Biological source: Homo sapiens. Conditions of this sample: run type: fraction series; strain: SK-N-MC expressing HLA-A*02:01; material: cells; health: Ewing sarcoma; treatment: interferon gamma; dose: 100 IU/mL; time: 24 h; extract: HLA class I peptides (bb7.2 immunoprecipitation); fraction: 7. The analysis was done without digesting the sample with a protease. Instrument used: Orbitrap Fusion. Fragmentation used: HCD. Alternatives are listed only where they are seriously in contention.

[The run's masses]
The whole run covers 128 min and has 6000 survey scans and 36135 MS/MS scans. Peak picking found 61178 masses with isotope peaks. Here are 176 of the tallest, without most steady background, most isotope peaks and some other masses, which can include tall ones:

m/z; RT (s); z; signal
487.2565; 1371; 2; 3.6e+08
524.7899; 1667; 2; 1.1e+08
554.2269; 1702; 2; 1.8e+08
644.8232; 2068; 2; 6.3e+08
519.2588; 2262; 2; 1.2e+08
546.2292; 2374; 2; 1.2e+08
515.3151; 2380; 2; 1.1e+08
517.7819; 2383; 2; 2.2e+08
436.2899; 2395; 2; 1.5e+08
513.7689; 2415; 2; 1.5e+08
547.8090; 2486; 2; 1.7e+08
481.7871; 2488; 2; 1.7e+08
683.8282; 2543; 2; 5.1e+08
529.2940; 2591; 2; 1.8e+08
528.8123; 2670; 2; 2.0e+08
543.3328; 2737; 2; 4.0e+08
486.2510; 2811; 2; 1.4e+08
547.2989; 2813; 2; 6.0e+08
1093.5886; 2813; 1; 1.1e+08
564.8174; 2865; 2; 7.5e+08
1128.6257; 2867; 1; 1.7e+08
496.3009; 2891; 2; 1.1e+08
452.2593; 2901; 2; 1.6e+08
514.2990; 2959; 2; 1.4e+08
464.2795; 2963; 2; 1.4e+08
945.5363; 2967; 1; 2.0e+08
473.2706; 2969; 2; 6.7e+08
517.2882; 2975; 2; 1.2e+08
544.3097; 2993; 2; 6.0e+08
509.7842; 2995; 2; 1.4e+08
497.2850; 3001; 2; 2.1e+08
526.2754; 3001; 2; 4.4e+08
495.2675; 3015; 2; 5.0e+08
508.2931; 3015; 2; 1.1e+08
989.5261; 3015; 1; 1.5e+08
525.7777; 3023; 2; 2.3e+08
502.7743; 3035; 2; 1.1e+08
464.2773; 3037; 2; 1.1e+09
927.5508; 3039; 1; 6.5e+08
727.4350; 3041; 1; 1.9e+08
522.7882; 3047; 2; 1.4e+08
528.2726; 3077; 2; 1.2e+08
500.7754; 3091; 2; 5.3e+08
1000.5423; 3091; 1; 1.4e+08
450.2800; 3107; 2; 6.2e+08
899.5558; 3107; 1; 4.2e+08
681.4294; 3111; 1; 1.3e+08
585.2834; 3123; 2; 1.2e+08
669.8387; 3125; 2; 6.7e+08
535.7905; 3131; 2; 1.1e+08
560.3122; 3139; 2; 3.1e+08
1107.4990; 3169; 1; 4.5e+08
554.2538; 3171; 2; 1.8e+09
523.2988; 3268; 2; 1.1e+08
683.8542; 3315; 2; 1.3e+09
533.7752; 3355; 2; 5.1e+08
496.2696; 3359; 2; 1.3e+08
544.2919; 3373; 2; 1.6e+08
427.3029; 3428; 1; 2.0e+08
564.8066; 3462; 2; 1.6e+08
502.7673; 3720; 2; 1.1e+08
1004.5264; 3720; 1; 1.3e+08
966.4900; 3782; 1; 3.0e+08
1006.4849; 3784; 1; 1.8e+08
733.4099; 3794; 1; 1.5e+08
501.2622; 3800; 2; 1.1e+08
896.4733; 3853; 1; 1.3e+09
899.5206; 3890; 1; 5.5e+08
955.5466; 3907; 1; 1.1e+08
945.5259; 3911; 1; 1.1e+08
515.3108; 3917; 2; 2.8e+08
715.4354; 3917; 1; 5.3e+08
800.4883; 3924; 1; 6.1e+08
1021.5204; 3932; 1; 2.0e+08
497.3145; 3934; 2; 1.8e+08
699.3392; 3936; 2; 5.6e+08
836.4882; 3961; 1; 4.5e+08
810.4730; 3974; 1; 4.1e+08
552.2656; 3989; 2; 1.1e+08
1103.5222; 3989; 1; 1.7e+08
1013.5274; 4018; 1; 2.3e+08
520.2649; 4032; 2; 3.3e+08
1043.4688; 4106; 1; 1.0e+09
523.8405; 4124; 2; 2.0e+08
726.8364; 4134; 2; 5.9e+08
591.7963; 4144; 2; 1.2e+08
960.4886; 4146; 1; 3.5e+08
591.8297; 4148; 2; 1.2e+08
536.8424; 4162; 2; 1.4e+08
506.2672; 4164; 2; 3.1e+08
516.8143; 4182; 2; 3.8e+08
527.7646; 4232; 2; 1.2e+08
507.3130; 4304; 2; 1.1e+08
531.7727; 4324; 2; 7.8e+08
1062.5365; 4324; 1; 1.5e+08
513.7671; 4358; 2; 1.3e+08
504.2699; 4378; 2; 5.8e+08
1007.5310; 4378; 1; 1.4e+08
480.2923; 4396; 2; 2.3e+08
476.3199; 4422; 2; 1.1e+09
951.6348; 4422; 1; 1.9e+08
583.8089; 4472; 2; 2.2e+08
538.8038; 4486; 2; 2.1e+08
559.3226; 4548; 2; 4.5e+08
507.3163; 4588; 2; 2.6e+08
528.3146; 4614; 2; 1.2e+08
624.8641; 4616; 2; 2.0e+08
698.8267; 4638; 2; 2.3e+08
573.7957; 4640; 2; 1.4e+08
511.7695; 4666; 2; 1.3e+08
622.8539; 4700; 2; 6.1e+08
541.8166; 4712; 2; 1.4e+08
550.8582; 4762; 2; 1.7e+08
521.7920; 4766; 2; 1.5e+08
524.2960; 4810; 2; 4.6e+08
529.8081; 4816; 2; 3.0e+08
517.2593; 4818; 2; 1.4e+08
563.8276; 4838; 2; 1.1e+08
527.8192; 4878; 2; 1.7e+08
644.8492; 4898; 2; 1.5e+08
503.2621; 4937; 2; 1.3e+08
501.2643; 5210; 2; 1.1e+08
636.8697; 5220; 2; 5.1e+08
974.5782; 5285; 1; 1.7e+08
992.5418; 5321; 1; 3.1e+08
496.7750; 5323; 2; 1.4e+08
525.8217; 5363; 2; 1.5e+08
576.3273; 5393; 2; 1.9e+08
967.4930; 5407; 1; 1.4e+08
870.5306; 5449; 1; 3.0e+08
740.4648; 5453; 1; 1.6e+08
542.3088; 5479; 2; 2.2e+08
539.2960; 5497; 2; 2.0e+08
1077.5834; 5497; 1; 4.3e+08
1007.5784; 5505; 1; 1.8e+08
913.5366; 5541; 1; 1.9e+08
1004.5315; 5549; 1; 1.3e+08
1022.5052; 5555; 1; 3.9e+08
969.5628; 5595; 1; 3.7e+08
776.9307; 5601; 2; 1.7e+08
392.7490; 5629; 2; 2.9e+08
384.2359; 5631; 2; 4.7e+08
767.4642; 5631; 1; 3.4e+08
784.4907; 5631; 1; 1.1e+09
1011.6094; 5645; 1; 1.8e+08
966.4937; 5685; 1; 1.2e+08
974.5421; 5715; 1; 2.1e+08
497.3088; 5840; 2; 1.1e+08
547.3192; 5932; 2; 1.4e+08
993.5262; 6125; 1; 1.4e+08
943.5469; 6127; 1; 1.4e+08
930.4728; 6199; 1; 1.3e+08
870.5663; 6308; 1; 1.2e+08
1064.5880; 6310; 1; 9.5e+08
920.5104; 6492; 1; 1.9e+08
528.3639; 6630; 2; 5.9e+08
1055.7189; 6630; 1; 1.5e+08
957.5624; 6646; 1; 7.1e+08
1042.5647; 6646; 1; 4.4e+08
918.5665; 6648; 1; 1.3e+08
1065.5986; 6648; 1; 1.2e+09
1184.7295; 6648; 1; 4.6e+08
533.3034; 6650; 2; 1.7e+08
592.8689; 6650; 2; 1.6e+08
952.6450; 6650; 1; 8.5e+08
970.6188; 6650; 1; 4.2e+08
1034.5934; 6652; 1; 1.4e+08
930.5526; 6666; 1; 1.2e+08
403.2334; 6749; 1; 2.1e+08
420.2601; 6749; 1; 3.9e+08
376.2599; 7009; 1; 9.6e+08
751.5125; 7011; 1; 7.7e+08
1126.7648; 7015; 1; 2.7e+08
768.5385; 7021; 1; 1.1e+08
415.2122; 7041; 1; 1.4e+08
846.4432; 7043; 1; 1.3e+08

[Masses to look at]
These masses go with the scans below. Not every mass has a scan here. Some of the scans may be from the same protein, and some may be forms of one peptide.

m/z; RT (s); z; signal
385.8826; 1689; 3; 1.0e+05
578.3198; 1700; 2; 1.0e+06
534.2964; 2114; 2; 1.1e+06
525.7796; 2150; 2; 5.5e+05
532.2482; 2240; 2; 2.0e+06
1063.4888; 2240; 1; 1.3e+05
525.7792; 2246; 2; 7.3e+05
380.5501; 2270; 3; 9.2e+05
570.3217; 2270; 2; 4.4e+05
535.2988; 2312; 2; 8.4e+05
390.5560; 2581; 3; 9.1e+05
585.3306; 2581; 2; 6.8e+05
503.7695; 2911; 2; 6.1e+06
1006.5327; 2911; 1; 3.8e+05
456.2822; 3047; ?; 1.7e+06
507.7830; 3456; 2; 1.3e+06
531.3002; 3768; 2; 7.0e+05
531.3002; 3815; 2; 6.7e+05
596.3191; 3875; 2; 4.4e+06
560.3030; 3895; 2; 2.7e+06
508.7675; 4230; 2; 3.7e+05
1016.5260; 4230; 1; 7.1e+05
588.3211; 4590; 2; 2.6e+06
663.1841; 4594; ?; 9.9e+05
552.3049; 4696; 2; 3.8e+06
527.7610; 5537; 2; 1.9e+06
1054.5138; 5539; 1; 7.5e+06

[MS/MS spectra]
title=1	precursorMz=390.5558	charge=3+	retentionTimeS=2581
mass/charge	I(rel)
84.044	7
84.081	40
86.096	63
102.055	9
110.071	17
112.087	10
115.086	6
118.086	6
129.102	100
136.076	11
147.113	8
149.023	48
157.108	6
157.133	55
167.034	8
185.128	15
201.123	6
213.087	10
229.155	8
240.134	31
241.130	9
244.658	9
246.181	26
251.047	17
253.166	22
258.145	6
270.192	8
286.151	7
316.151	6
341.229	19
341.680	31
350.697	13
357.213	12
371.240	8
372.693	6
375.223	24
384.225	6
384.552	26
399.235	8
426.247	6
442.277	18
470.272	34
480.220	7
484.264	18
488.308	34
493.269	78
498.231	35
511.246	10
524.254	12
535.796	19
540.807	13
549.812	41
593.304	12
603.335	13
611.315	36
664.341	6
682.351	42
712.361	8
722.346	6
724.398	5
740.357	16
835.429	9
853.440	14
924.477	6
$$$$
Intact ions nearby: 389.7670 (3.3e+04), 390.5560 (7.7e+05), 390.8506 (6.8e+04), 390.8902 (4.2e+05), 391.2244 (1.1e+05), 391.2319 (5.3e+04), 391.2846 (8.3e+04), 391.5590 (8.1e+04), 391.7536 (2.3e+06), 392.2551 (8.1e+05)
Leading candidate: ALREPDLEKV (99%)
Protein: Ryanodine receptor 2 (RYR2, Q92736)
What each peak is: 84.044 -> E-H2O immonium, 84.081 -> K-NH3 immonium, 86.096 -> L/I immonium, 102.055 -> E immonium, 112.087 -> R-NH3 immonium, 118.086 -> y1, 157.133 -> a2, 185.128 -> b2, 213.087 -> int(PD), 229.155 -> y2-NH3, 240.134 -> int(EK-H2O), 244.658 -> y4++, 246.181 -> y2, 258.145 -> int(EK), 270.192 -> int(LR), 286.151 -> int(RE), 341.229 -> b3, 341.680 -> b6++, 350.697 -> y6++, 357.213 -> y3-H2O, 375.223 -> y3, 384.552 -> prec-H2O+++, 399.235 -> int(LRE), 442.277 -> a4, 470.272 -> b4, 484.264 -> y8-H2O++, 488.308 -> y4, 493.269 -> y8++, 498.231 -> int(REPD), 540.807 -> y9-H2O++, 549.812 -> y9++, 603.335 -> y5, 664.341 -> b6-H2O, 682.351 -> b6, 924.477 -> b8

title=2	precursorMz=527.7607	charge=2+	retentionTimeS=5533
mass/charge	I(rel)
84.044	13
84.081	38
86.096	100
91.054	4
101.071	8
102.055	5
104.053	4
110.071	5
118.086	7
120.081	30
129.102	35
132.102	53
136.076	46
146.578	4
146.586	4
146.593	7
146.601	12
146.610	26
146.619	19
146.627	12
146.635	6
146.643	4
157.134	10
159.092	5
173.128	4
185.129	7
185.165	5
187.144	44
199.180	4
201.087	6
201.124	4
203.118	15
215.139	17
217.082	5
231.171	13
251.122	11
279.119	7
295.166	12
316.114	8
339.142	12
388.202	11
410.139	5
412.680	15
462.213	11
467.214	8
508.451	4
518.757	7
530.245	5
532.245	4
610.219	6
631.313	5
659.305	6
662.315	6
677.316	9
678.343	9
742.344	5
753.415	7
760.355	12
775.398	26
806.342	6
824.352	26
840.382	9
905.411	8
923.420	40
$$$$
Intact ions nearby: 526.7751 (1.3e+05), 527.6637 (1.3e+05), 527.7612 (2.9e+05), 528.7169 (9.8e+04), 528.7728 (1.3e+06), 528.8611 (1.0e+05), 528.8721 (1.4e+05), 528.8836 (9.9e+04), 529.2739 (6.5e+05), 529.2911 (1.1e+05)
Leading candidate: TLAEDFM[Oxidation]VI (99%)
Protein: Zinc phosphodiesterase ELAC protein 1 (ELAC1, Q9H777)
What each peak is: 84.044 -> E-H2O immonium, 86.096 -> L/I immonium, 102.055 -> E immonium, 104.053 -> M immonium, 120.081 -> F immonium, 132.102 -> y1, 157.134 -> int(LA-CO), 185.129 -> int(LA), 187.144 -> a2, 201.087 -> int(AE), 215.139 -> b2, 231.171 -> y2, 316.114 -> int(AED), 410.139 -> int(DFM[Oxidation]), 518.757 -> prec-H2O++, 530.245 -> b5, 659.305 -> b6-H2O, 677.316 -> b6, 760.355 -> b7-CH4SO, 806.342 -> b7-H2O, 824.352 -> b7, 840.382 -> y7, 905.411 -> b8-H2O, 923.420 -> b8

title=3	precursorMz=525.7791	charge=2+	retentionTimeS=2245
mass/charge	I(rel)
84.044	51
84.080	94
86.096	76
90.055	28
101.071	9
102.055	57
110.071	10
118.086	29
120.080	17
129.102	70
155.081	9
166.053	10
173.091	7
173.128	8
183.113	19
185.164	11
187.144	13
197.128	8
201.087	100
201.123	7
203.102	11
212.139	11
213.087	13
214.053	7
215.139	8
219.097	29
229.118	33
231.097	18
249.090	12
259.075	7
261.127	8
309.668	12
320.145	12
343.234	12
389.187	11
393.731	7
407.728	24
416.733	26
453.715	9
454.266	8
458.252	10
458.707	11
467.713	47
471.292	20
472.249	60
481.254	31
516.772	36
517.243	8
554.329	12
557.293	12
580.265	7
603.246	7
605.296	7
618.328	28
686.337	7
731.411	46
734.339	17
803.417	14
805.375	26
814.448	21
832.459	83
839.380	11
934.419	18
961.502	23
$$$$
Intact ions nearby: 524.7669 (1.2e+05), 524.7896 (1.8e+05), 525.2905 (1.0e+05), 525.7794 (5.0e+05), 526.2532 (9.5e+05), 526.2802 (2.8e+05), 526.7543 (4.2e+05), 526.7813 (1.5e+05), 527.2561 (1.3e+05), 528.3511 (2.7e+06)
Leading candidate: KTIQM[Oxidation]LTEA (99%)
Protein: Ryanodine receptor 2 (RYR2, Q92736)
What each peak is: 84.044 -> E-H2O immonium, 84.080 -> K-NH3 immonium, 86.096 -> L/I immonium, 90.055 -> y1, 101.071 -> Q immonium, 102.055 -> E immonium, 187.144 -> int(TI-CO), 197.128 -> int(TI-H2O), 201.087 -> y2-H2O, 203.102 -> int(TE-CO), 212.139 -> b2-H2O, 213.087 -> int(TE-H2O), 215.139 -> int(TI), 219.097 -> y2, 231.097 -> int(TE), 261.127 -> int(M[Oxidation]L), 309.668 -> b5++, 320.145 -> y3, 343.234 -> b3, 389.187 -> int(IQM[Oxidation]), 407.728 -> b7-H2O++, 416.733 -> b7++, 454.266 -> b4-NH3, 471.292 -> b4, 472.249 -> b8-H2O++, 481.254 -> b8++, 516.772 -> prec-H2O++, 554.329 -> b5-CH4SO, 580.265 -> y5, 618.328 -> b5, 731.411 -> b6, 814.448 -> b7-H2O, 832.459 -> b7, 961.502 -> b8

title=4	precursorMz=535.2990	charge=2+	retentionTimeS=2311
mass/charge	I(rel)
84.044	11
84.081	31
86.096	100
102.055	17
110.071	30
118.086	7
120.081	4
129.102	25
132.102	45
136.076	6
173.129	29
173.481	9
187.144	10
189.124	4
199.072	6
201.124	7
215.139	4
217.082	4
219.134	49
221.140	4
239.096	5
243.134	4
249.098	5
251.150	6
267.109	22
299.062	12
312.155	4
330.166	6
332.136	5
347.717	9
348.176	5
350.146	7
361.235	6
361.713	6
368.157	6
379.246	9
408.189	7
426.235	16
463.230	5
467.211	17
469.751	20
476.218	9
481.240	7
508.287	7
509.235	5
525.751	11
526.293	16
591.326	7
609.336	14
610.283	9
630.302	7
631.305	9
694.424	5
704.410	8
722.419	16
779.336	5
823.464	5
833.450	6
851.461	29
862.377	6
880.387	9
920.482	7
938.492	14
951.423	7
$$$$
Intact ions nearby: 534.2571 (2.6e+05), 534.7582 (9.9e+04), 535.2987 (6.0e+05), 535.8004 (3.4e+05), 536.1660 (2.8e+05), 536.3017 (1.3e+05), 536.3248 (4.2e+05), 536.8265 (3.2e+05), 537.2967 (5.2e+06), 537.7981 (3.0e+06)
Leading candidate: KIHETIESI (99%)
Protein: SWI/SNF-related matrix-associated actin-dependent regulator of chromatin subfamily D member 3 (SMARCD3, Q6STE5) (or a close relative)
What each peak is: 84.044 -> E-H2O immonium, 84.081 -> K-NH3 immonium, 86.096 -> L/I immonium, 102.055 -> E immonium, 110.071 -> H immonium, 132.102 -> y1, 187.144 -> int(TI-CO), 199.072 -> int(ES-H2O), 201.124 -> y2-H2O, 215.139 -> int(TI), 217.082 -> int(ES), 219.134 -> y2, 243.134 -> int(IE), 249.098 -> int(HE-H2O), 251.150 -> int(IH), 267.109 -> int(HE), 330.166 -> y3-H2O, 348.176 -> y3, 350.146 -> int(HET-H2O), 361.235 -> b3-H2O, 361.713 -> b6++, 368.157 -> int(HET), 379.246 -> b3, 426.235 -> b7++, 469.751 -> b8++, 481.240 -> int(IHET), 508.287 -> b4, 526.293 -> prec-H2O++, 591.326 -> b5-H2O, 609.336 -> b5, 694.424 -> a6, 704.410 -> b6-H2O, 722.419 -> b6, 823.464 -> a7, 833.450 -> b7-H2O, 851.461 -> b7, 920.482 -> b8-H2O, 938.492 -> b8

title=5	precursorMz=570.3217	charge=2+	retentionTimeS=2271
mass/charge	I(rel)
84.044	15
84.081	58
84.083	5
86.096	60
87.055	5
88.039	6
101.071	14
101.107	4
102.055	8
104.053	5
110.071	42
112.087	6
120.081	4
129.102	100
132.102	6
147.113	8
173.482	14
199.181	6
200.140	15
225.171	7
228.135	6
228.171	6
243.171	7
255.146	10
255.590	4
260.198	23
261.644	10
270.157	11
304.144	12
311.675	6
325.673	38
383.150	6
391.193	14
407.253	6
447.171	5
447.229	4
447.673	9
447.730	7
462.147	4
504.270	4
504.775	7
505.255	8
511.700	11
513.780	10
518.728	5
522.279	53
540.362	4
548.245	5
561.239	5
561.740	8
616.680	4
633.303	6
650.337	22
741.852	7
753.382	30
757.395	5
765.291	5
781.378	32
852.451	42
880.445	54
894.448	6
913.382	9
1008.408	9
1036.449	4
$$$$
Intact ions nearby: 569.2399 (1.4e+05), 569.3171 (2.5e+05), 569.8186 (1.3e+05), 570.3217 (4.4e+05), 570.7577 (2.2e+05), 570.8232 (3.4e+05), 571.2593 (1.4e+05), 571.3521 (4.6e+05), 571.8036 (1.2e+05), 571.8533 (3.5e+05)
Leading candidate: RLHDQMVKI (99%)
Protein: Ubiquitin conjugation factor E4 A (UBE4A, Q14139)
What each peak is: 84.044 -> Q-NH3 immonium, 84.081 -> K-NH3 immonium, 86.096 -> L/I immonium, 88.039 -> D immonium, 101.071 -> Q immonium, 101.107 -> K immonium, 104.053 -> M immonium, 110.071 -> H immonium, 112.087 -> R-NH3 immonium, 132.102 -> y1, 228.171 -> int(VK), 243.171 -> y2-NH3, 260.198 -> y2, 261.644 -> b4++, 325.673 -> b5++, 391.193 -> b6++, 407.253 -> b3, 504.270 -> b4-H2O, 504.775 -> b8++, 505.255 -> b4-NH3, 522.279 -> b4, 650.337 -> b5, 753.382 -> a6, 781.378 -> b6, 852.451 -> a7, 880.445 -> b7

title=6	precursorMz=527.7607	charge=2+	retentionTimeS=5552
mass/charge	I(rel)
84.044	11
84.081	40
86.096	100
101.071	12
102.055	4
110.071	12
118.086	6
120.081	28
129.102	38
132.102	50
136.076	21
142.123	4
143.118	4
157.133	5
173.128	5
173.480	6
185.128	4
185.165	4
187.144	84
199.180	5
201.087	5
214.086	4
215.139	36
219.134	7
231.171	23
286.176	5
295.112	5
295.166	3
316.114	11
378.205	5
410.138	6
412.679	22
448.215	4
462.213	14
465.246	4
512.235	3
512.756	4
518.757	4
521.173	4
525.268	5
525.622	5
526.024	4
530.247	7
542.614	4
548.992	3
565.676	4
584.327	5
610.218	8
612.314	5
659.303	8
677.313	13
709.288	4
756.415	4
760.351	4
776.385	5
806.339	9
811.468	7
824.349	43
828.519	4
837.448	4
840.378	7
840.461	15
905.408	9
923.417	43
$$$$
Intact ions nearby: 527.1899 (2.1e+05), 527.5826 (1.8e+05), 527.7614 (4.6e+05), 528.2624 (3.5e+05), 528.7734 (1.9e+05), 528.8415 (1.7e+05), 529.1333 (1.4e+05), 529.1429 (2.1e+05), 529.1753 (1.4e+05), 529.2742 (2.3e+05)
The same precursor as scan 2 and at about the same time. Recurring here: that scan's b2, b5, b6, b7, b8, y1, y2 and y7.
Leading candidate: TLAEDFM[Oxidation]VI (99%)
Protein: Zinc phosphodiesterase ELAC protein 1 (ELAC1, Q9H777)
What each peak is: 84.044 -> E-H2O immonium, 86.096 -> L/I immonium, 102.055 -> E immonium, 120.081 -> F immonium, 132.102 -> y1, 157.133 -> int(LA-CO), 185.128 -> int(LA), 187.144 -> a2, 201.087 -> int(AE), 215.139 -> b2, 231.171 -> y2, 286.176 -> b3, 295.112 -> int(FM[Oxidation]), 316.114 -> int(AED), 378.205 -> y3, 410.138 -> int(DFM[Oxidation]), 512.235 -> b5-H2O, 518.757 -> prec-H2O++, 530.247 -> b5, 659.303 -> b6-H2O, 677.313 -> b6, 760.351 -> b7-CH4SO, 776.385 -> y7-CH4SO, 806.339 -> b7-H2O, 824.349 -> b7, 840.378 -> y7, 905.408 -> b8-H2O, 923.417 -> b8

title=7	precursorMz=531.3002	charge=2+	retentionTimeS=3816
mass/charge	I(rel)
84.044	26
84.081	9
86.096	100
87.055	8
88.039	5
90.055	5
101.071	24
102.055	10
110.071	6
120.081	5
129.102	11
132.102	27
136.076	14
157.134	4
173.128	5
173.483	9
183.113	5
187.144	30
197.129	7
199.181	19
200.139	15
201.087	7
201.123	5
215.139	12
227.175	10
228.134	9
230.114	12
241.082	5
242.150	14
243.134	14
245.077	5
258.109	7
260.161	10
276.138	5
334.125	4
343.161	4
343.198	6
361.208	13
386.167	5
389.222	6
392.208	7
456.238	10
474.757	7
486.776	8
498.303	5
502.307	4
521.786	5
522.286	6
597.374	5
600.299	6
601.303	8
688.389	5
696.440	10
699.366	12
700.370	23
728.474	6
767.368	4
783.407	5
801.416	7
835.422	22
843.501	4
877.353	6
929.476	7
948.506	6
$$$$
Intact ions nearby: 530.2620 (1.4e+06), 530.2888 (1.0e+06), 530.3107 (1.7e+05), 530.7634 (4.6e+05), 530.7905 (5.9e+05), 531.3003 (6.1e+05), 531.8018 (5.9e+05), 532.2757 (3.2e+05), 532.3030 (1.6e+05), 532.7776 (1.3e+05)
Leading candidate: ILM[Oxidation]KLLDEA (99%)
Protein: Exocyst complex component 1 (EXOC1, Q9NV70)
What each peak is: 84.044 -> E-H2O immonium, 84.081 -> K-NH3 immonium, 86.096 -> L/I immonium, 88.039 -> D immonium, 90.055 -> y1, 102.055 -> E immonium, 199.181 -> a2, 201.087 -> y2-H2O, 227.175 -> b2, 334.125 -> y3, 389.222 -> int(LM[Oxidation]K), 474.757 -> y8++, 486.776 -> b8++, 502.307 -> b4, 597.374 -> b5-H2O, 688.389 -> y6, 728.474 -> b6, 835.422 -> y7, 843.501 -> b7, 948.506 -> y8
Likely co-fragmented peptide: TLQEQVTQL, charge 2, m/z 530.29; its peaks: 132.102 -> y1, 215.139 -> b2, 260.161 -> y2, 343.198 -> b3, 361.208 -> y3, 600.299 -> b5, 699.366 -> b6

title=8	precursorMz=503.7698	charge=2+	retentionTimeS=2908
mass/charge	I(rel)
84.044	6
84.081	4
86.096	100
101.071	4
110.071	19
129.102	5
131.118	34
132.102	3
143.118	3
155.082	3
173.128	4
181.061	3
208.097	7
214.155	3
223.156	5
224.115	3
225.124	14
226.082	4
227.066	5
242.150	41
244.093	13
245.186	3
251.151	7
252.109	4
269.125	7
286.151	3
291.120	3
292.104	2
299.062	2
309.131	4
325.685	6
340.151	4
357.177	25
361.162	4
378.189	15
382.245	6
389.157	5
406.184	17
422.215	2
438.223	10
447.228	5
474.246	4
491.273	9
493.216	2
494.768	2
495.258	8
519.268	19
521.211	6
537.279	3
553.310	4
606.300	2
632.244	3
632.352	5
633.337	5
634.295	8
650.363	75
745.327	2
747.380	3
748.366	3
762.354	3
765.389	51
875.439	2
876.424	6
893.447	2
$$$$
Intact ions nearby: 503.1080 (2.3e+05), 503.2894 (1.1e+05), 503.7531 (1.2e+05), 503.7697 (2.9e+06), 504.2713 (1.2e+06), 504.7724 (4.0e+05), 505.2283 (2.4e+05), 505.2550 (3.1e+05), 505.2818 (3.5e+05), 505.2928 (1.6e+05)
Leading candidate: LQDPGNHLI (99%)
Protein: Ubiquitin conjugation factor E4 A (UBE4A, Q14139)
What each peak is: 84.044 -> Q-NH3 immonium, 86.096 -> L/I immonium, 101.071 -> Q immonium, 110.071 -> H immonium, 132.102 -> y1, 155.082 -> int(PG), 214.155 -> a2, 223.156 -> int(HL-CO), 224.115 -> int(NH-CO), 225.124 -> b2-NH3, 242.150 -> b2, 244.093 -> int(QD), 245.186 -> y2, 251.151 -> int(HL), 252.109 -> int(NH), 269.125 -> int(PGN), 309.131 -> int(GNH), 325.685 -> y6++, 340.151 -> b3-NH3, 357.177 -> b3, 382.245 -> y3, 406.184 -> int(PGNH), 422.215 -> int(GNHL), 438.223 -> b8++, 447.228 -> y8++, 494.768 -> prec-H2O++, 495.258 -> prec-NH3++, 519.268 -> int(PGNHL), 553.310 -> y5, 633.337 -> y6-NH3, 650.363 -> y6, 745.327 -> b7-NH3, 747.380 -> y7-H2O, 748.366 -> y7-NH3, 762.354 -> b7, 765.389 -> y7, 875.439 -> b8, 876.424 -> y8-NH3, 893.447 -> y8

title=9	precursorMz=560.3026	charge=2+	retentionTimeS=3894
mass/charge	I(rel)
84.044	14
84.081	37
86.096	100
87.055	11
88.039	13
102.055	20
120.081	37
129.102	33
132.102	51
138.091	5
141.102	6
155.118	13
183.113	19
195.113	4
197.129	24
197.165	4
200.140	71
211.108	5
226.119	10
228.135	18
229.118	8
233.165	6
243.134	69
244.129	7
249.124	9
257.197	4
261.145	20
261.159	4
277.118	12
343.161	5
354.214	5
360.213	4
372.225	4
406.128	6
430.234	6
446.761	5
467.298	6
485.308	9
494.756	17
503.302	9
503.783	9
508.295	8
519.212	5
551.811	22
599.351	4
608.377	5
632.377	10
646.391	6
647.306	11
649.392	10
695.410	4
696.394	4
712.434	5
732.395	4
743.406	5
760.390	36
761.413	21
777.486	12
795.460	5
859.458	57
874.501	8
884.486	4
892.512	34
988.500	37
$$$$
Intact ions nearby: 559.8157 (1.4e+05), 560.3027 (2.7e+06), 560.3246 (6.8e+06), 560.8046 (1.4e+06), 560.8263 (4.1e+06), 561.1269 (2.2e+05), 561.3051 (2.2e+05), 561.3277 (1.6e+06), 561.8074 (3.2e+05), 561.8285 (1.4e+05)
Leading candidate: KLM[Oxidation]EEIVEL (99%)
Protein: Ryanodine receptor 2 (RYR2, Q92736)
What each peak is: 84.044 -> E-H2O immonium, 84.081 -> K-NH3 immonium, 86.096 -> L/I immonium, 102.055 -> E immonium, 132.102 -> y1, 243.134 -> y2-H2O, 261.145 -> y2, 360.213 -> y3, 406.128 -> int(M[Oxidation]EE), 430.234 -> b7++, 494.756 -> b8++, 519.212 -> int(LM[Oxidation]EE), 647.306 -> b5, 696.394 -> b6-CH4SO, 732.395 -> a6, 760.390 -> b6, 795.460 -> b7-CH4SO, 859.458 -> b7, 988.500 -> b8

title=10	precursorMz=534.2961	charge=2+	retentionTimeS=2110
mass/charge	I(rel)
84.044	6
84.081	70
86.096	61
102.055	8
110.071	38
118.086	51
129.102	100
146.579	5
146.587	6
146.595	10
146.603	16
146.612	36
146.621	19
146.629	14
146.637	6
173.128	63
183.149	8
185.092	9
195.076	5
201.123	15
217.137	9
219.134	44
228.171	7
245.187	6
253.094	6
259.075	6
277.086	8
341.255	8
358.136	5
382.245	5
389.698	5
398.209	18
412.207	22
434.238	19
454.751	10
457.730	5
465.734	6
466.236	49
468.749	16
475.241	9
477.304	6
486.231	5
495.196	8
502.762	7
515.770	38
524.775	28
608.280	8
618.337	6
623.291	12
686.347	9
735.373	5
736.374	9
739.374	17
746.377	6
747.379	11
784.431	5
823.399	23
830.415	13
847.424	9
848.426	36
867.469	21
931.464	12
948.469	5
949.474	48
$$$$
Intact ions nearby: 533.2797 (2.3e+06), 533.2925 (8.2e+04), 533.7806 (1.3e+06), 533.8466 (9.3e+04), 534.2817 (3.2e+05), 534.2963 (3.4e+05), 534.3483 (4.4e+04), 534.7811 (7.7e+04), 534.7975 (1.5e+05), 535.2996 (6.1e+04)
Leading candidate: SLKNQDHLL (99%)
Protein: Rapamycin-insensitive companion of mTOR (RICTOR, Q6R327)
What each peak is: 84.044 -> Q-NH3 immonium, 84.081 -> K-NH3 immonium, 86.096 -> L/I immonium, 110.071 -> H immonium, 173.128 -> a2, 201.123 -> b2, 245.187 -> y2, 358.136 -> int(NQD), 382.245 -> y3, 412.207 -> b7++, 434.238 -> y7++, 468.749 -> b8++, 486.231 -> int(KNQD), 495.196 -> int(NQDH), 686.347 -> b6, 739.374 -> y6, 823.399 -> b7, 867.469 -> y7
Likely co-fragmented peptide: KVLEM[Oxidation]ETTV, charge 2, m/z 533.28; its peaks: 118.086 -> y1, 219.134 -> y2, 228.171 -> b2, 341.255 -> b3, 746.377 -> b6, 847.424 -> b7, 948.469 -> b8

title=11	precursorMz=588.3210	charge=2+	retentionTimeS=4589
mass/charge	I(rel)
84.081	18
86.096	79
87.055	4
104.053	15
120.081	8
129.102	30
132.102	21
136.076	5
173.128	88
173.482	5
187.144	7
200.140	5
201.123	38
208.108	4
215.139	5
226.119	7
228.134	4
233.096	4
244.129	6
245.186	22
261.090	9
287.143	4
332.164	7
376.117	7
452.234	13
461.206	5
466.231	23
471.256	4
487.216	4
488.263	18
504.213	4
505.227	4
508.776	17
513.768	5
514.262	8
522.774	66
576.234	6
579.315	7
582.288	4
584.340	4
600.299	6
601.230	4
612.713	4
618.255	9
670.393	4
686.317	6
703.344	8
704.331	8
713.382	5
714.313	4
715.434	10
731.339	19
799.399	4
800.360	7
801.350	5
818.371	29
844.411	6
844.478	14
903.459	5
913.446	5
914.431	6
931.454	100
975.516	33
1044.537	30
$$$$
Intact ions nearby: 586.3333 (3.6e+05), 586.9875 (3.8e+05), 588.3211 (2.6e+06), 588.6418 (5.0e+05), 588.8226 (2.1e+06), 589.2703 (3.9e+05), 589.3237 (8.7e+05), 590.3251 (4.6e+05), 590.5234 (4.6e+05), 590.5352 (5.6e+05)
Leading candidate: SLMEDKNLLL (99%)
Protein: Ryanodine receptor 2 (RYR2, Q92736)
What each peak is: 84.081 -> K-NH3 immonium, 86.096 -> L/I immonium, 87.055 -> N immonium, 104.053 -> M immonium, 132.102 -> y1, 173.128 -> a2, 200.140 -> int(NL-CO), 201.123 -> b2, 228.134 -> int(NL), 233.096 -> int(ME-CO), 244.129 -> int(DK), 245.186 -> y2, 261.090 -> int(ME), 332.164 -> b3, 376.117 -> int(MED), 461.206 -> b4, 466.231 -> b8++, 471.256 -> int(DKNL), 487.216 -> int(EDKN), 488.263 -> y8++, 504.213 -> int(MEDK), 513.768 -> b9-H2O++, 514.262 -> b9-NH3++, 522.774 -> b9++, 576.234 -> b5, 579.315 -> prec-H2O++, 686.317 -> b6-H2O, 704.331 -> b6, 715.434 -> y6, 800.360 -> b7-H2O, 801.350 -> b7-NH3, 818.371 -> b7, 844.478 -> y7, 903.459 -> a8, 913.446 -> b8-H2O, 914.431 -> b8-NH3, 931.454 -> b8, 975.516 -> y8, 1044.537 -> b9

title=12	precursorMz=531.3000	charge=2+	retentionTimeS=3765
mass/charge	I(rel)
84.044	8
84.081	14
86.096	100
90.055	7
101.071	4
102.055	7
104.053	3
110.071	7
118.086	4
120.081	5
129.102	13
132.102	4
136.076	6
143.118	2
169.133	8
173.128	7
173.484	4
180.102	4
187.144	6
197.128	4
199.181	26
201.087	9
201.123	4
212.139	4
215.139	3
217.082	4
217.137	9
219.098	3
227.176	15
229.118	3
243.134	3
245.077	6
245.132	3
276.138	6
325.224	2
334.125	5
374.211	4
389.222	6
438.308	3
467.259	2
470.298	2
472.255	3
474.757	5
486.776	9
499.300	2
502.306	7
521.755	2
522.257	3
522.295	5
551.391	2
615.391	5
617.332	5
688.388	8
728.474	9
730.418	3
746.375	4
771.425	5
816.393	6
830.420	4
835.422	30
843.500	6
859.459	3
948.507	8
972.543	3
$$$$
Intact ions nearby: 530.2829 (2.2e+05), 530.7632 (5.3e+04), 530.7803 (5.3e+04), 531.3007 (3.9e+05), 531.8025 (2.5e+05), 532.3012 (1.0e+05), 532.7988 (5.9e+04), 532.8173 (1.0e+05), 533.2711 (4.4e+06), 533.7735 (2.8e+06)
Same precursor as scan 7. Recurring here: scan 7's b7, b8++, y1, y3, y6, y7, y8 and y8++.
Leading candidate: ILM[Oxidation]KLLDEA (99%)
Protein: Exocyst complex component 1 (EXOC1, Q9NV70)
What each peak is: 84.044 -> E-H2O immonium, 84.081 -> K-NH3 immonium, 86.096 -> L/I immonium, 90.055 -> y1, 102.055 -> E immonium, 104.053 -> M immonium, 199.181 -> a2, 201.087 -> y2-H2O, 201.123 -> int(LD-CO), 217.082 -> int(DE-CO), 219.098 -> y2, 227.176 -> b2, 229.118 -> int(LD), 245.077 -> int(DE), 276.138 -> int(M[Oxidation]K), 334.125 -> y3, 374.211 -> b3, 389.222 -> int(LM[Oxidation]K), 438.308 -> b4-CH4SO, 470.298 -> int(KLLD), 474.757 -> y8++, 486.776 -> b8++, 499.300 -> prec-CH4SO++, 502.306 -> b4, 522.295 -> prec-H2O++, 551.391 -> b5-CH4SO, 615.391 -> b5, 688.388 -> y6, 728.474 -> b6, 771.425 -> y7-CH4SO, 835.422 -> y7, 843.500 -> b7, 948.507 -> y8, 972.543 -> b8

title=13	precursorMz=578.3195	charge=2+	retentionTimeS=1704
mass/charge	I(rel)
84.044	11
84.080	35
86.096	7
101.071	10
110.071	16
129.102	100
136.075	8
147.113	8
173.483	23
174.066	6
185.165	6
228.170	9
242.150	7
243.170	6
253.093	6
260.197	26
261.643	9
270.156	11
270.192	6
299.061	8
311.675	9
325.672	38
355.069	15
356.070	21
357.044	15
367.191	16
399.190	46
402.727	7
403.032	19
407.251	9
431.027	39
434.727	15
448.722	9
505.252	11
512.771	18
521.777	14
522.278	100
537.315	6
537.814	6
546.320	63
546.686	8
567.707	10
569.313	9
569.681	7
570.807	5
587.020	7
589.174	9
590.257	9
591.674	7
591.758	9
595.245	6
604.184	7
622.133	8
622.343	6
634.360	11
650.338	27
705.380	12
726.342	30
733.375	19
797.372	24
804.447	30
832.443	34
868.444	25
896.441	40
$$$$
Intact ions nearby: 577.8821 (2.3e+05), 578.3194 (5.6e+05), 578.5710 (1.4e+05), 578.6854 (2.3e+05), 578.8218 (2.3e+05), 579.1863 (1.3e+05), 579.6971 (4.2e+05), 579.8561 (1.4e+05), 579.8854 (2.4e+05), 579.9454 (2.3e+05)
Compared with scan 5, this peptide measures about 16.00 Da heavier. Recurring here: that scan's b3, b4, b4++, b5, b5++ and y2. Shifted by that mass, divided by the ion's charge: scan 5's b6 to 797.372, b6++ to 399.190, b7 to 896.441, b8++ to 512.771.
Leading candidate: RLHDQM[Oxidation]VKI (99%)
Protein: Ubiquitin conjugation factor E4 A (UBE4A, Q14139)
What each peak is: 84.044 -> Q-NH3 immonium, 84.080 -> K-NH3 immonium, 86.096 -> L/I immonium, 101.071 -> Q immonium, 110.071 -> H immonium, 243.170 -> y2-NH3, 260.197 -> y2, 261.643 -> b4++, 270.192 -> b2, 325.672 -> b5++, 399.190 -> b6++, 407.251 -> b3, 448.722 -> b7++, 505.252 -> b4-NH3, 512.771 -> b8++, 522.278 -> b4, 546.320 -> prec-CH4SO++, 569.313 -> prec-H2O++, 622.343 -> a5, 634.360 -> y5, 650.338 -> b5, 733.375 -> b6-CH4SO, 797.372 -> b6, 832.443 -> b7-CH4SO, 868.444 -> a7, 896.441 -> b7

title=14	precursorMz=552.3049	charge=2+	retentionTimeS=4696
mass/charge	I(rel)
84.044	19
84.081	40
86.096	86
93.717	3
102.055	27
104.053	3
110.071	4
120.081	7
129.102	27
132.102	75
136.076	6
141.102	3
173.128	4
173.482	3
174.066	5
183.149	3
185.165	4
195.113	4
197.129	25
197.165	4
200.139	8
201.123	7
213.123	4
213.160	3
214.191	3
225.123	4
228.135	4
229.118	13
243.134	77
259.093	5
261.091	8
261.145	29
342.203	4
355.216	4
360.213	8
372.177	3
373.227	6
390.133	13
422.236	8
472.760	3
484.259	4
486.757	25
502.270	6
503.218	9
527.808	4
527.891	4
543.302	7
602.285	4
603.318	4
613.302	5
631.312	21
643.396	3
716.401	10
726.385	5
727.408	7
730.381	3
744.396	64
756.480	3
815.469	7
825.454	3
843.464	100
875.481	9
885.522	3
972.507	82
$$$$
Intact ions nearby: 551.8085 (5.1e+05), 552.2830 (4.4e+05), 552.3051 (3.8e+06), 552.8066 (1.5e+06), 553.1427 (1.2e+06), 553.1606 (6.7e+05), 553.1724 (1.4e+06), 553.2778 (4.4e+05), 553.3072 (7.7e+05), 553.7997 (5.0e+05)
Compared with scan 9, the neutral mass is about 16.00 Da lighter. Recurring here: that scan's y1, y2 and y3. Moved by the same mass, divided by the ion's charge: scan 9's b5 to 631.312, b6 to 744.396, b7 to 843.464, b7++ to 422.236, b8 to 972.507.
Leading candidate: KLMEEIVEL (99%)
Protein: Ryanodine receptor 2 (RYR2, Q92736)
What each peak is: 84.044 -> E-H2O immonium, 84.081 -> K-NH3 immonium, 86.096 -> L/I immonium, 102.055 -> E immonium, 104.053 -> M immonium, 132.102 -> y1, 185.165 -> int(IV-CO), 201.123 -> int(VE-CO), 213.160 -> int(IV), 214.191 -> a2, 229.118 -> int(VE), 243.134 -> y2-H2O, 259.093 -> int(EE), 261.091 -> int(ME), 261.145 -> y2, 342.203 -> y3-H2O, 355.216 -> b3-H2O, 360.213 -> y3, 372.177 -> int(EEI), 373.227 -> b3, 390.133 -> int(MEE), 422.236 -> b7++, 484.259 -> b4-H2O, 486.757 -> b8++, 502.270 -> b4, 503.218 -> int(LMEE), 543.302 -> prec-H2O++, 603.318 -> a5, 613.302 -> b5-H2O, 631.312 -> b5, 716.401 -> a6, 726.385 -> b6-H2O, 744.396 -> b6, 815.469 -> a7, 825.454 -> b7-H2O, 843.464 -> b7, 972.507 -> b8

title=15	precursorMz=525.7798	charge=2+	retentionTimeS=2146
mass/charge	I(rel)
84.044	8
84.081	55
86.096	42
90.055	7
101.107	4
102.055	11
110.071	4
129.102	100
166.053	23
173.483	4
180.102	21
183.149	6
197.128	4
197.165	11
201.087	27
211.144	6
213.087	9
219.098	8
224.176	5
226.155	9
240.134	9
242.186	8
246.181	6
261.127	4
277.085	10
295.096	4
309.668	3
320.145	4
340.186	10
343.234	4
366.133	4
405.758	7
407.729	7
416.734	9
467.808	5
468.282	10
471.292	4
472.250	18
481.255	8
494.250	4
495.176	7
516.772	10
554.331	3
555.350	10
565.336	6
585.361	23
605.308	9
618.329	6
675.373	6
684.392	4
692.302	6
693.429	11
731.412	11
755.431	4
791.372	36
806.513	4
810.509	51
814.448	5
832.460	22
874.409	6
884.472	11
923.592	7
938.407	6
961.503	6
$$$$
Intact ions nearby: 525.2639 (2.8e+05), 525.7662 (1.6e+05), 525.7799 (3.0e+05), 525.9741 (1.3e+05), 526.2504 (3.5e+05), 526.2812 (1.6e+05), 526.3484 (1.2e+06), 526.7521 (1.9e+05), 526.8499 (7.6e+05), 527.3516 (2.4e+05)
Same precursor as scan 3, but 2 min earlier. The peaks in common include that scan's b6, b7, b7++, b8, b8++, y1, y2 and y3.
Leading candidate: KTIQM[Oxidation]LTEA (95%)
Protein: Ryanodine receptor 2 (RYR2, Q92736)
What each peak is: 84.044 -> E-H2O immonium, 84.081 -> K-NH3 immonium, 86.096 -> L/I immonium, 90.055 -> y1, 101.107 -> a1, 102.055 -> E immonium, 201.087 -> y2-H2O, 219.098 -> y2, 309.668 -> b5++, 320.145 -> y3, 343.234 -> b3, 407.729 -> b7-H2O++, 416.734 -> b7++, 471.292 -> b4, 472.250 -> b8-H2O++, 481.255 -> b8++, 516.772 -> prec-H2O++, 554.331 -> b5-CH4SO, 618.329 -> b5, 731.412 -> b6, 814.448 -> b7-H2O, 832.460 -> b7, 961.503 -> b8
Likely co-fragmented peptide: KIAEIEAEM[Oxidation], charge 2, m/z 525.26; its peaks: 166.053 -> y1, 242.186 -> b2, 295.096 -> y2, 366.133 -> y3, 495.176 -> y4, 555.350 -> b5, 684.392 -> b6, 755.431 -> b7, 884.472 -> b8

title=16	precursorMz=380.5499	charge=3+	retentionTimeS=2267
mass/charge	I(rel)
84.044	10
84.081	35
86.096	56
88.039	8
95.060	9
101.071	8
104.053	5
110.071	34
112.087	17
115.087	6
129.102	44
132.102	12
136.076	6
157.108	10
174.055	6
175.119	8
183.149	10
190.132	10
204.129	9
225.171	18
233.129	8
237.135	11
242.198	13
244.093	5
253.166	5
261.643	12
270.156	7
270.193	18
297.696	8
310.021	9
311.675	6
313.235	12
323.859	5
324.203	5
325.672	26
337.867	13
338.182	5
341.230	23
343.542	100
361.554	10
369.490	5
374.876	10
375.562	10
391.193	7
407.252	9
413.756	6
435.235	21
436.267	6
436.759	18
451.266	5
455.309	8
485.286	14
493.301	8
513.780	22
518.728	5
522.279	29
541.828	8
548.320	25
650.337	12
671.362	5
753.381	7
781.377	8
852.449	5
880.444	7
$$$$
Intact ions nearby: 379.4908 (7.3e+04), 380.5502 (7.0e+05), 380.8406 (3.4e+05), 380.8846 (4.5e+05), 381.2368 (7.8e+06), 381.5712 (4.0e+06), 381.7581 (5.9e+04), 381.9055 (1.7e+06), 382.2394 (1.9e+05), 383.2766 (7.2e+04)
Same neutral mass as scan 5, at another charge and at about the same time. Shared peaks include that scan's b4, b4++, b5, b5++, b6, b6++, b7 and y1.
Leading candidate: RLHDQMVKI (99%)
Protein: Ubiquitin conjugation factor E4 A (UBE4A, Q14139)
What each peak is: 84.044 -> Q-NH3 immonium, 84.081 -> K-NH3 immonium, 86.096 -> L/I immonium, 88.039 -> D immonium, 101.071 -> Q immonium, 104.053 -> M immonium, 110.071 -> H immonium, 112.087 -> R-NH3 immonium, 132.102 -> y1, 204.129 -> b3++, 242.198 -> a2, 253.166 -> b2-NH3, 261.643 -> b4++, 270.193 -> b2, 325.672 -> b5++, 374.876 -> prec-NH3+++, 391.193 -> b6++, 407.252 -> b3, 522.279 -> b4, 650.337 -> b5, 753.381 -> a6, 781.377 -> b6, 852.449 -> a7, 880.444 -> b7

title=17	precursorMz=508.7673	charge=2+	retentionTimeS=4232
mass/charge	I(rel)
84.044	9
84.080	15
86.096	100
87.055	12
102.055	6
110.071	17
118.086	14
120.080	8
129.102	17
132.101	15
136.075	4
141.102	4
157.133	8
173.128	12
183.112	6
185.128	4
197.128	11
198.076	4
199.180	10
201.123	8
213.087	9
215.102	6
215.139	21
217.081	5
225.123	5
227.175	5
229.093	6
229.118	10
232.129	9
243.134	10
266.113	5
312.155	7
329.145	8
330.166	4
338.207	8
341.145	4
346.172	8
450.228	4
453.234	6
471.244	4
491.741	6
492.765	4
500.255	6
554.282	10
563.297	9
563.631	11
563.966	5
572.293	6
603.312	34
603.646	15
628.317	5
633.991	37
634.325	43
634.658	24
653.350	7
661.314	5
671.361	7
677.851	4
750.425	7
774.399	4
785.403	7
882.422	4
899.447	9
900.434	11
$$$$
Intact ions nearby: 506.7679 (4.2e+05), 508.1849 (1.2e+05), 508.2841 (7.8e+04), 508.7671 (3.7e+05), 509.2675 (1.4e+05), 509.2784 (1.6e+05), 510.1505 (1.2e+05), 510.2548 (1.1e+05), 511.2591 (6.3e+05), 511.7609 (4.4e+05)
Leading candidate: ELLDTVNNV (99%)
Protein: Programmed cell death protein 10 (PDCD10, Q9BUL8)
What each peak is: 84.044 -> E-H2O immonium, 86.096 -> L/I immonium, 87.055 -> N immonium, 102.055 -> a1, 118.086 -> y1, 215.102 -> y2-NH3, 215.139 -> a2, 225.123 -> b2-H2O, 232.129 -> y2, 243.134 -> b2, 312.155 -> int(LDT-H2O), 329.145 -> y3-NH3, 330.166 -> int(LDT), 338.207 -> b3-H2O, 346.172 -> y3, 453.234 -> b4-H2O, 471.244 -> b4, 500.255 -> prec-NH3++, 554.282 -> b5-H2O, 572.293 -> b5, 653.350 -> b6-H2O, 661.314 -> y6, 671.361 -> b6, 774.399 -> y7, 785.403 -> b7, 882.422 -> b8-NH3, 899.447 -> b8

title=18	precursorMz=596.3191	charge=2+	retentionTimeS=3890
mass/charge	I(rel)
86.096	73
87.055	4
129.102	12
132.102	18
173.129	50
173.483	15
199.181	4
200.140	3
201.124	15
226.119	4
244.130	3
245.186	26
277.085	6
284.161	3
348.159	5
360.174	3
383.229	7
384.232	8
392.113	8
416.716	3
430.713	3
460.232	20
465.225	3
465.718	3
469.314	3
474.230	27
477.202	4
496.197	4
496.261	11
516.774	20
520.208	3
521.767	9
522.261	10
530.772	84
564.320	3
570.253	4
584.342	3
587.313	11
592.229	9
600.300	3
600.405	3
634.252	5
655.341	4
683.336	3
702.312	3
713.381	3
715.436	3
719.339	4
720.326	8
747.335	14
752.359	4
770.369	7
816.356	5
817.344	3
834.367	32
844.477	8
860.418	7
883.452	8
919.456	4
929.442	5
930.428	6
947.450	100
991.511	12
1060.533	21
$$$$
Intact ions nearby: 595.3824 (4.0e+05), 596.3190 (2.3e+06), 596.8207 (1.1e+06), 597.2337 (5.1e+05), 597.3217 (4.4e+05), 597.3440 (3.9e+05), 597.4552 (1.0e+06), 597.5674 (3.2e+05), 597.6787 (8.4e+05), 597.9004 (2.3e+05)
Compared with scan 11, this peptide measures about 16.00 Da heavier. Recurring here: that scan's b2, y1, y2, y6 and y7. Moved by the same mass: that scan's b3 to 348.159, b4 to 477.202, b5 to 592.229, b6 to 720.326, b7 to 834.367.
Leading candidate: SLM[Oxidation]EDKNLLL (99%)
Protein: Ryanodine receptor 2 (RYR2, Q92736)
What each peak is: 86.096 -> L/I immonium, 87.055 -> N immonium, 132.102 -> y1, 173.129 -> a2, 201.124 -> b2, 244.130 -> int(DK), 245.186 -> y2, 277.085 -> int(M[Oxidation]E), 284.161 -> b3-CH4SO, 348.159 -> b3, 392.113 -> int(M[Oxidation]ED), 465.225 -> b8-H2O++, 465.718 -> b8-NH3++, 469.314 -> int(KNLL), 474.230 -> b8++, 477.202 -> b4, 496.261 -> y8++, 520.208 -> int(M[Oxidation]EDK), 521.767 -> b9-H2O++, 522.261 -> b9-NH3++, 530.772 -> b9++, 564.320 -> prec-CH4SO++, 587.313 -> prec-H2O++, 592.229 -> b5, 600.405 -> y5, 702.312 -> b6-H2O, 715.436 -> y6, 720.326 -> b6, 770.369 -> b7-CH4SO, 816.356 -> b7-H2O, 817.344 -> b7-NH3, 834.367 -> b7, 844.477 -> y7, 883.452 -> b8-CH4SO, 919.456 -> a8, 929.442 -> b8-H2O, 930.428 -> b8-NH3, 947.450 -> b8, 991.511 -> y8, 1060.533 -> b9

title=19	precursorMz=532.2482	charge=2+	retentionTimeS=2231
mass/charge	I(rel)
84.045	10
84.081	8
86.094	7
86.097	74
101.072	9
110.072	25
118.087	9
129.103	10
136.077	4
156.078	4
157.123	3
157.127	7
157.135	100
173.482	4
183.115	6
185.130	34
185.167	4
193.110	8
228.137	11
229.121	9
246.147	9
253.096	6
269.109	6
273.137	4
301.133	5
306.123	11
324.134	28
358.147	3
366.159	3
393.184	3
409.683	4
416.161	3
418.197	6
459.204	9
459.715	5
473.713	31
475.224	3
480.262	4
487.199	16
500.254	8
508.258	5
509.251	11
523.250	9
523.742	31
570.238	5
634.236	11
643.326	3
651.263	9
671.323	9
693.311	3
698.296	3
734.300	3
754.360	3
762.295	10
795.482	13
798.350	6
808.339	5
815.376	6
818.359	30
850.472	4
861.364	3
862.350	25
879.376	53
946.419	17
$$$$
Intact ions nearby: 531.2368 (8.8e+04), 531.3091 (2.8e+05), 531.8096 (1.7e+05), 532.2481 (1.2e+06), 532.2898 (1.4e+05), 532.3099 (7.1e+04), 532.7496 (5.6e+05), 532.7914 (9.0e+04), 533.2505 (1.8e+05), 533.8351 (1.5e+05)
Leading candidate: AIADHYM[Oxidation]QV (99%)
Protein: Prolyl 3-hydroxylase 2 (P3H2, Q8IVL5)
What each peak is: 84.045 -> Q-NH3 immonium, 86.097 -> L/I immonium, 101.072 -> Q immonium, 110.072 -> H immonium, 118.087 -> y1, 136.077 -> Y immonium, 157.135 -> a2, 185.130 -> b2, 228.137 -> y2-H2O, 229.121 -> y2-NH3, 246.147 -> y2, 253.096 -> int(DH), 273.137 -> int(HY-CO), 301.133 -> int(HY), 324.134 -> int(ADH), 393.184 -> y3, 409.683 -> b7++, 416.161 -> int(DHY), 473.713 -> b8++, 480.262 -> a5, 487.199 -> int(ADHY), 500.254 -> prec-CH4SO++, 508.258 -> b5, 523.250 -> prec-H2O++, 523.742 -> prec-NH3++, 643.326 -> a6, 671.323 -> b6, 693.311 -> y5, 754.360 -> b7-CH4SO, 808.339 -> y6, 815.376 -> y7-CH4SO, 818.359 -> b7, 861.364 -> y7-H2O, 862.350 -> y7-NH3, 879.376 -> y7, 946.419 -> b8

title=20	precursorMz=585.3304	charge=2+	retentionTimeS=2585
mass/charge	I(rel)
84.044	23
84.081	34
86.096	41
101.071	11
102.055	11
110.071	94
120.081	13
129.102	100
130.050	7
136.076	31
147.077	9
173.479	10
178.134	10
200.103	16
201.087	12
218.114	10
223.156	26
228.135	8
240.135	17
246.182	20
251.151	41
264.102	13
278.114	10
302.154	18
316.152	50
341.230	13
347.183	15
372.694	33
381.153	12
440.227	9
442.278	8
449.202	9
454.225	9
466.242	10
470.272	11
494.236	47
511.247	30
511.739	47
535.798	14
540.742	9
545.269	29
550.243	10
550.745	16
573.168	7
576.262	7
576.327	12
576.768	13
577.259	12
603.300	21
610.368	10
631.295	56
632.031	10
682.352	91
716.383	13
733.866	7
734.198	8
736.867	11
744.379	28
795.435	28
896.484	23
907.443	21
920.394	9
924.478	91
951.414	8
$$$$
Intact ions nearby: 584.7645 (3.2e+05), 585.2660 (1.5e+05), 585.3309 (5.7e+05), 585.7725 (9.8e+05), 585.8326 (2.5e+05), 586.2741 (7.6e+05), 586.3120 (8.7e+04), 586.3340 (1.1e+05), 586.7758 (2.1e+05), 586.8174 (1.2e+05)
The same neutral mass as scan 1, in a different charge state and at about the same time. Shared peaks include that scan's b3, b4, b6, b8 and y2.
Leading candidate: ALREPDLEKV (98%)
Protein: Ryanodine receptor 2 (RYR2, Q92736)
What each peak is: 84.044 -> E-H2O immonium, 84.081 -> K-NH3 immonium, 86.096 -> L/I immonium, 102.055 -> E immonium, 246.182 -> y2, 341.230 -> b3, 442.278 -> a4, 454.225 -> b8-NH3++, 470.272 -> b4, 576.327 -> prec-H2O++, 682.352 -> b6, 795.435 -> b7, 896.484 -> a8, 924.478 -> b8
Likely co-fragmented peptide: HLNEHLYNM, charge 2, m/z 585.77; its peaks: 251.151 -> b2, 264.102 -> y2, 494.236 -> b4, 631.295 -> b5, 744.379 -> b6, 907.443 -> b7, 920.394 -> y7

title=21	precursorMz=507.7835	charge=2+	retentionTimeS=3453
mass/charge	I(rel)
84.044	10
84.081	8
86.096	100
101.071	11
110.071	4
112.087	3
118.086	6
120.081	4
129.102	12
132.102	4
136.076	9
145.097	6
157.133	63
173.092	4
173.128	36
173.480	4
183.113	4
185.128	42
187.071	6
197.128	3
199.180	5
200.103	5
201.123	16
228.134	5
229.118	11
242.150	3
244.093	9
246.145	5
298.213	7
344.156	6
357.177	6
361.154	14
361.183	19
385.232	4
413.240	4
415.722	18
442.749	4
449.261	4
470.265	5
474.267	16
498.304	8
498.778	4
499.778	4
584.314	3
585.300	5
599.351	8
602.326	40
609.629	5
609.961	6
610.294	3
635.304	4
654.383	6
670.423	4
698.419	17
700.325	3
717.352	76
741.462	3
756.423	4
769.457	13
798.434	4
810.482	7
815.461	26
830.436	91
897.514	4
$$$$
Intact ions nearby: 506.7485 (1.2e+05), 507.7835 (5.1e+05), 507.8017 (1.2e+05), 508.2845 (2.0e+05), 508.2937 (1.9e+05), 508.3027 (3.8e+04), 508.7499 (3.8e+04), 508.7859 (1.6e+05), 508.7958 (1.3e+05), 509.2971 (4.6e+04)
Leading candidate: ALLDQIREG (99%)
Protein: Actin nucleation-promoting factor WASL (WASL, O00401)
What each peak is: 84.044 -> E-H2O immonium, 86.096 -> L/I immonium, 101.071 -> Q immonium, 112.087 -> R-NH3 immonium, 157.133 -> a2, 185.128 -> b2, 187.071 -> y2-H2O, 201.123 -> int(LD-CO), 229.118 -> int(LD), 242.150 -> int(QI), 244.093 -> int(DQ), 298.213 -> b3, 344.156 -> y3-NH3, 357.177 -> int(LDQ), 361.183 -> y3, 413.240 -> b4, 415.722 -> y7++, 470.265 -> b8++, 474.267 -> y4, 498.778 -> prec-H2O++, 584.314 -> y5-H2O, 585.300 -> y5-NH3, 602.326 -> y5, 654.383 -> b6, 700.325 -> y6-NH3, 717.352 -> y6, 810.482 -> b7, 830.436 -> y7

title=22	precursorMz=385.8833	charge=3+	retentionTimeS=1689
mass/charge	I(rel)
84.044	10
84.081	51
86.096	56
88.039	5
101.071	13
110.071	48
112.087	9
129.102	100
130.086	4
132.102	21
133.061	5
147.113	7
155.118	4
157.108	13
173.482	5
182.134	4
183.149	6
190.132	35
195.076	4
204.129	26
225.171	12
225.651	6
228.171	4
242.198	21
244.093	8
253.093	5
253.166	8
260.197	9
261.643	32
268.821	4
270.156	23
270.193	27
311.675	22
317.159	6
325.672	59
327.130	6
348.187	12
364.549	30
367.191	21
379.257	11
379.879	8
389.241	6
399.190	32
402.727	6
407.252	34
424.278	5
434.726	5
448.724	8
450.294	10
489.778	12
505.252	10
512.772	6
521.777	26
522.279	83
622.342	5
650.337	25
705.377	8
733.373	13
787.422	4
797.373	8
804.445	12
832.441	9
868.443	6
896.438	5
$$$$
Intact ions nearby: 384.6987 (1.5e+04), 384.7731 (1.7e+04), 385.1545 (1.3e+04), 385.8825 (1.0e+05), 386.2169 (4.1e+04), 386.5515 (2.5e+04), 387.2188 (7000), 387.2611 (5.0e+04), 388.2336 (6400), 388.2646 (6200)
The same neutral mass as scan 13, in a different charge state and at about the same time. Shared peaks include scan 13's b5, b5++, b6, b6++, b7, b7++, b8++ and y2.
Leading candidate: RLHDQM[Oxidation]VKI (99%)
Protein: Ubiquitin conjugation factor E4 A (UBE4A, Q14139)
What each peak is: 84.044 -> Q-NH3 immonium, 84.081 -> K-NH3 immonium, 86.096 -> L/I immonium, 88.039 -> D immonium, 101.071 -> Q immonium, 110.071 -> H immonium, 112.087 -> R-NH3 immonium, 132.102 -> y1, 204.129 -> b3++, 228.171 -> int(VK), 242.198 -> a2, 244.093 -> int(DQ), 253.093 -> int(HD), 253.166 -> b2-NH3, 260.197 -> y2, 261.643 -> b4++, 270.193 -> b2, 317.159 -> b5-NH3++, 325.672 -> b5++, 364.549 -> prec-CH4SO+++, 379.257 -> a3, 379.879 -> prec-H2O+++, 389.241 -> b3-H2O, 399.190 -> b6++, 407.252 -> b3, 448.724 -> b7++, 505.252 -> b4-NH3, 512.772 -> b8++, 522.279 -> b4, 622.342 -> a5, 650.337 -> b5, 733.373 -> b6-CH4SO, 797.373 -> b6, 832.441 -> b7-CH4SO, 868.443 -> y7-H2O, 896.438 -> b7

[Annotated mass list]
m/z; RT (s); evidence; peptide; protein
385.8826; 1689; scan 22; RLHDQM[Oxidation]VKI; UBE4A
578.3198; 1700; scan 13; RLHDQM[Oxidation]VKI; UBE4A
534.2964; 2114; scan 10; SLKNQDHLL; RICTOR
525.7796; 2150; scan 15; KTIQM[Oxidation]LTEA; RYR2
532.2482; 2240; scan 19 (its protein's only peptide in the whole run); AIADHYM[Oxidation]QV; P3H2 (rests on one peptide)
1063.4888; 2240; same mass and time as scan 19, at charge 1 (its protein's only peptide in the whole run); AIADHYM[Oxidation]QV; P3H2 (rests on one peptide)
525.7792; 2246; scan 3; KTIQM[Oxidation]LTEA; RYR2
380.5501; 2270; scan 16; RLHDQMVKI; UBE4A
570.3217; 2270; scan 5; RLHDQMVKI; UBE4A
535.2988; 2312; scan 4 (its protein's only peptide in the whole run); KIHETIESI; SMARCD3 (or a close relative) (rests on one peptide)
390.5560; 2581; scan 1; ALREPDLEKV; RYR2
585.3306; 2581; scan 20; ALREPDLEKV; RYR2
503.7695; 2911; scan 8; LQDPGNHLI; UBE4A
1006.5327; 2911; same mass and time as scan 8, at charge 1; LQDPGNHLI; UBE4A
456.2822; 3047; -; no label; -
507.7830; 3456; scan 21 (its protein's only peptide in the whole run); ALLDQIREG; WASL (rests on one peptide)
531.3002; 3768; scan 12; ILM[Oxidation]KLLDEA; EXOC1
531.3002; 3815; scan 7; ILM[Oxidation]KLLDEA; EXOC1
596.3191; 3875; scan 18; SLM[Oxidation]EDKNLLL; RYR2
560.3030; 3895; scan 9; KLM[Oxidation]EEIVEL; RYR2
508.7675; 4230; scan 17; ELLDTVNNV; PDCD10
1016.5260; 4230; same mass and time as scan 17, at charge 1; ELLDTVNNV; PDCD10
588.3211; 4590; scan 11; SLMEDKNLLL; RYR2
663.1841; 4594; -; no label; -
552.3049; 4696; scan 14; KLMEEIVEL; RYR2
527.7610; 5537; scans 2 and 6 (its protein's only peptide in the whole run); TLAEDFM[Oxidation]VI; ELAC1 (rests on one peptide)
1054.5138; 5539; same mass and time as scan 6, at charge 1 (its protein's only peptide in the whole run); TLAEDFM[Oxidation]VI; ELAC1 (rests on one peptide)

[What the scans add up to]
- Scans 1, 3, 9, 11, 14, 15, 18 and 20: 4 peptides of Ryanodine receptor 2 (RYR2, Q92736). These scans cover residues 307-316, 1790-1798, 2256-2265 and 3213-3221 of its 4967 residues.
- Scans 5, 8, 13, 16 and 22: 2 peptides of Ubiquitin conjugation factor E4 A (UBE4A, Q14139). These scans cover residues 144-152 and 524-532 of its 1066 residues.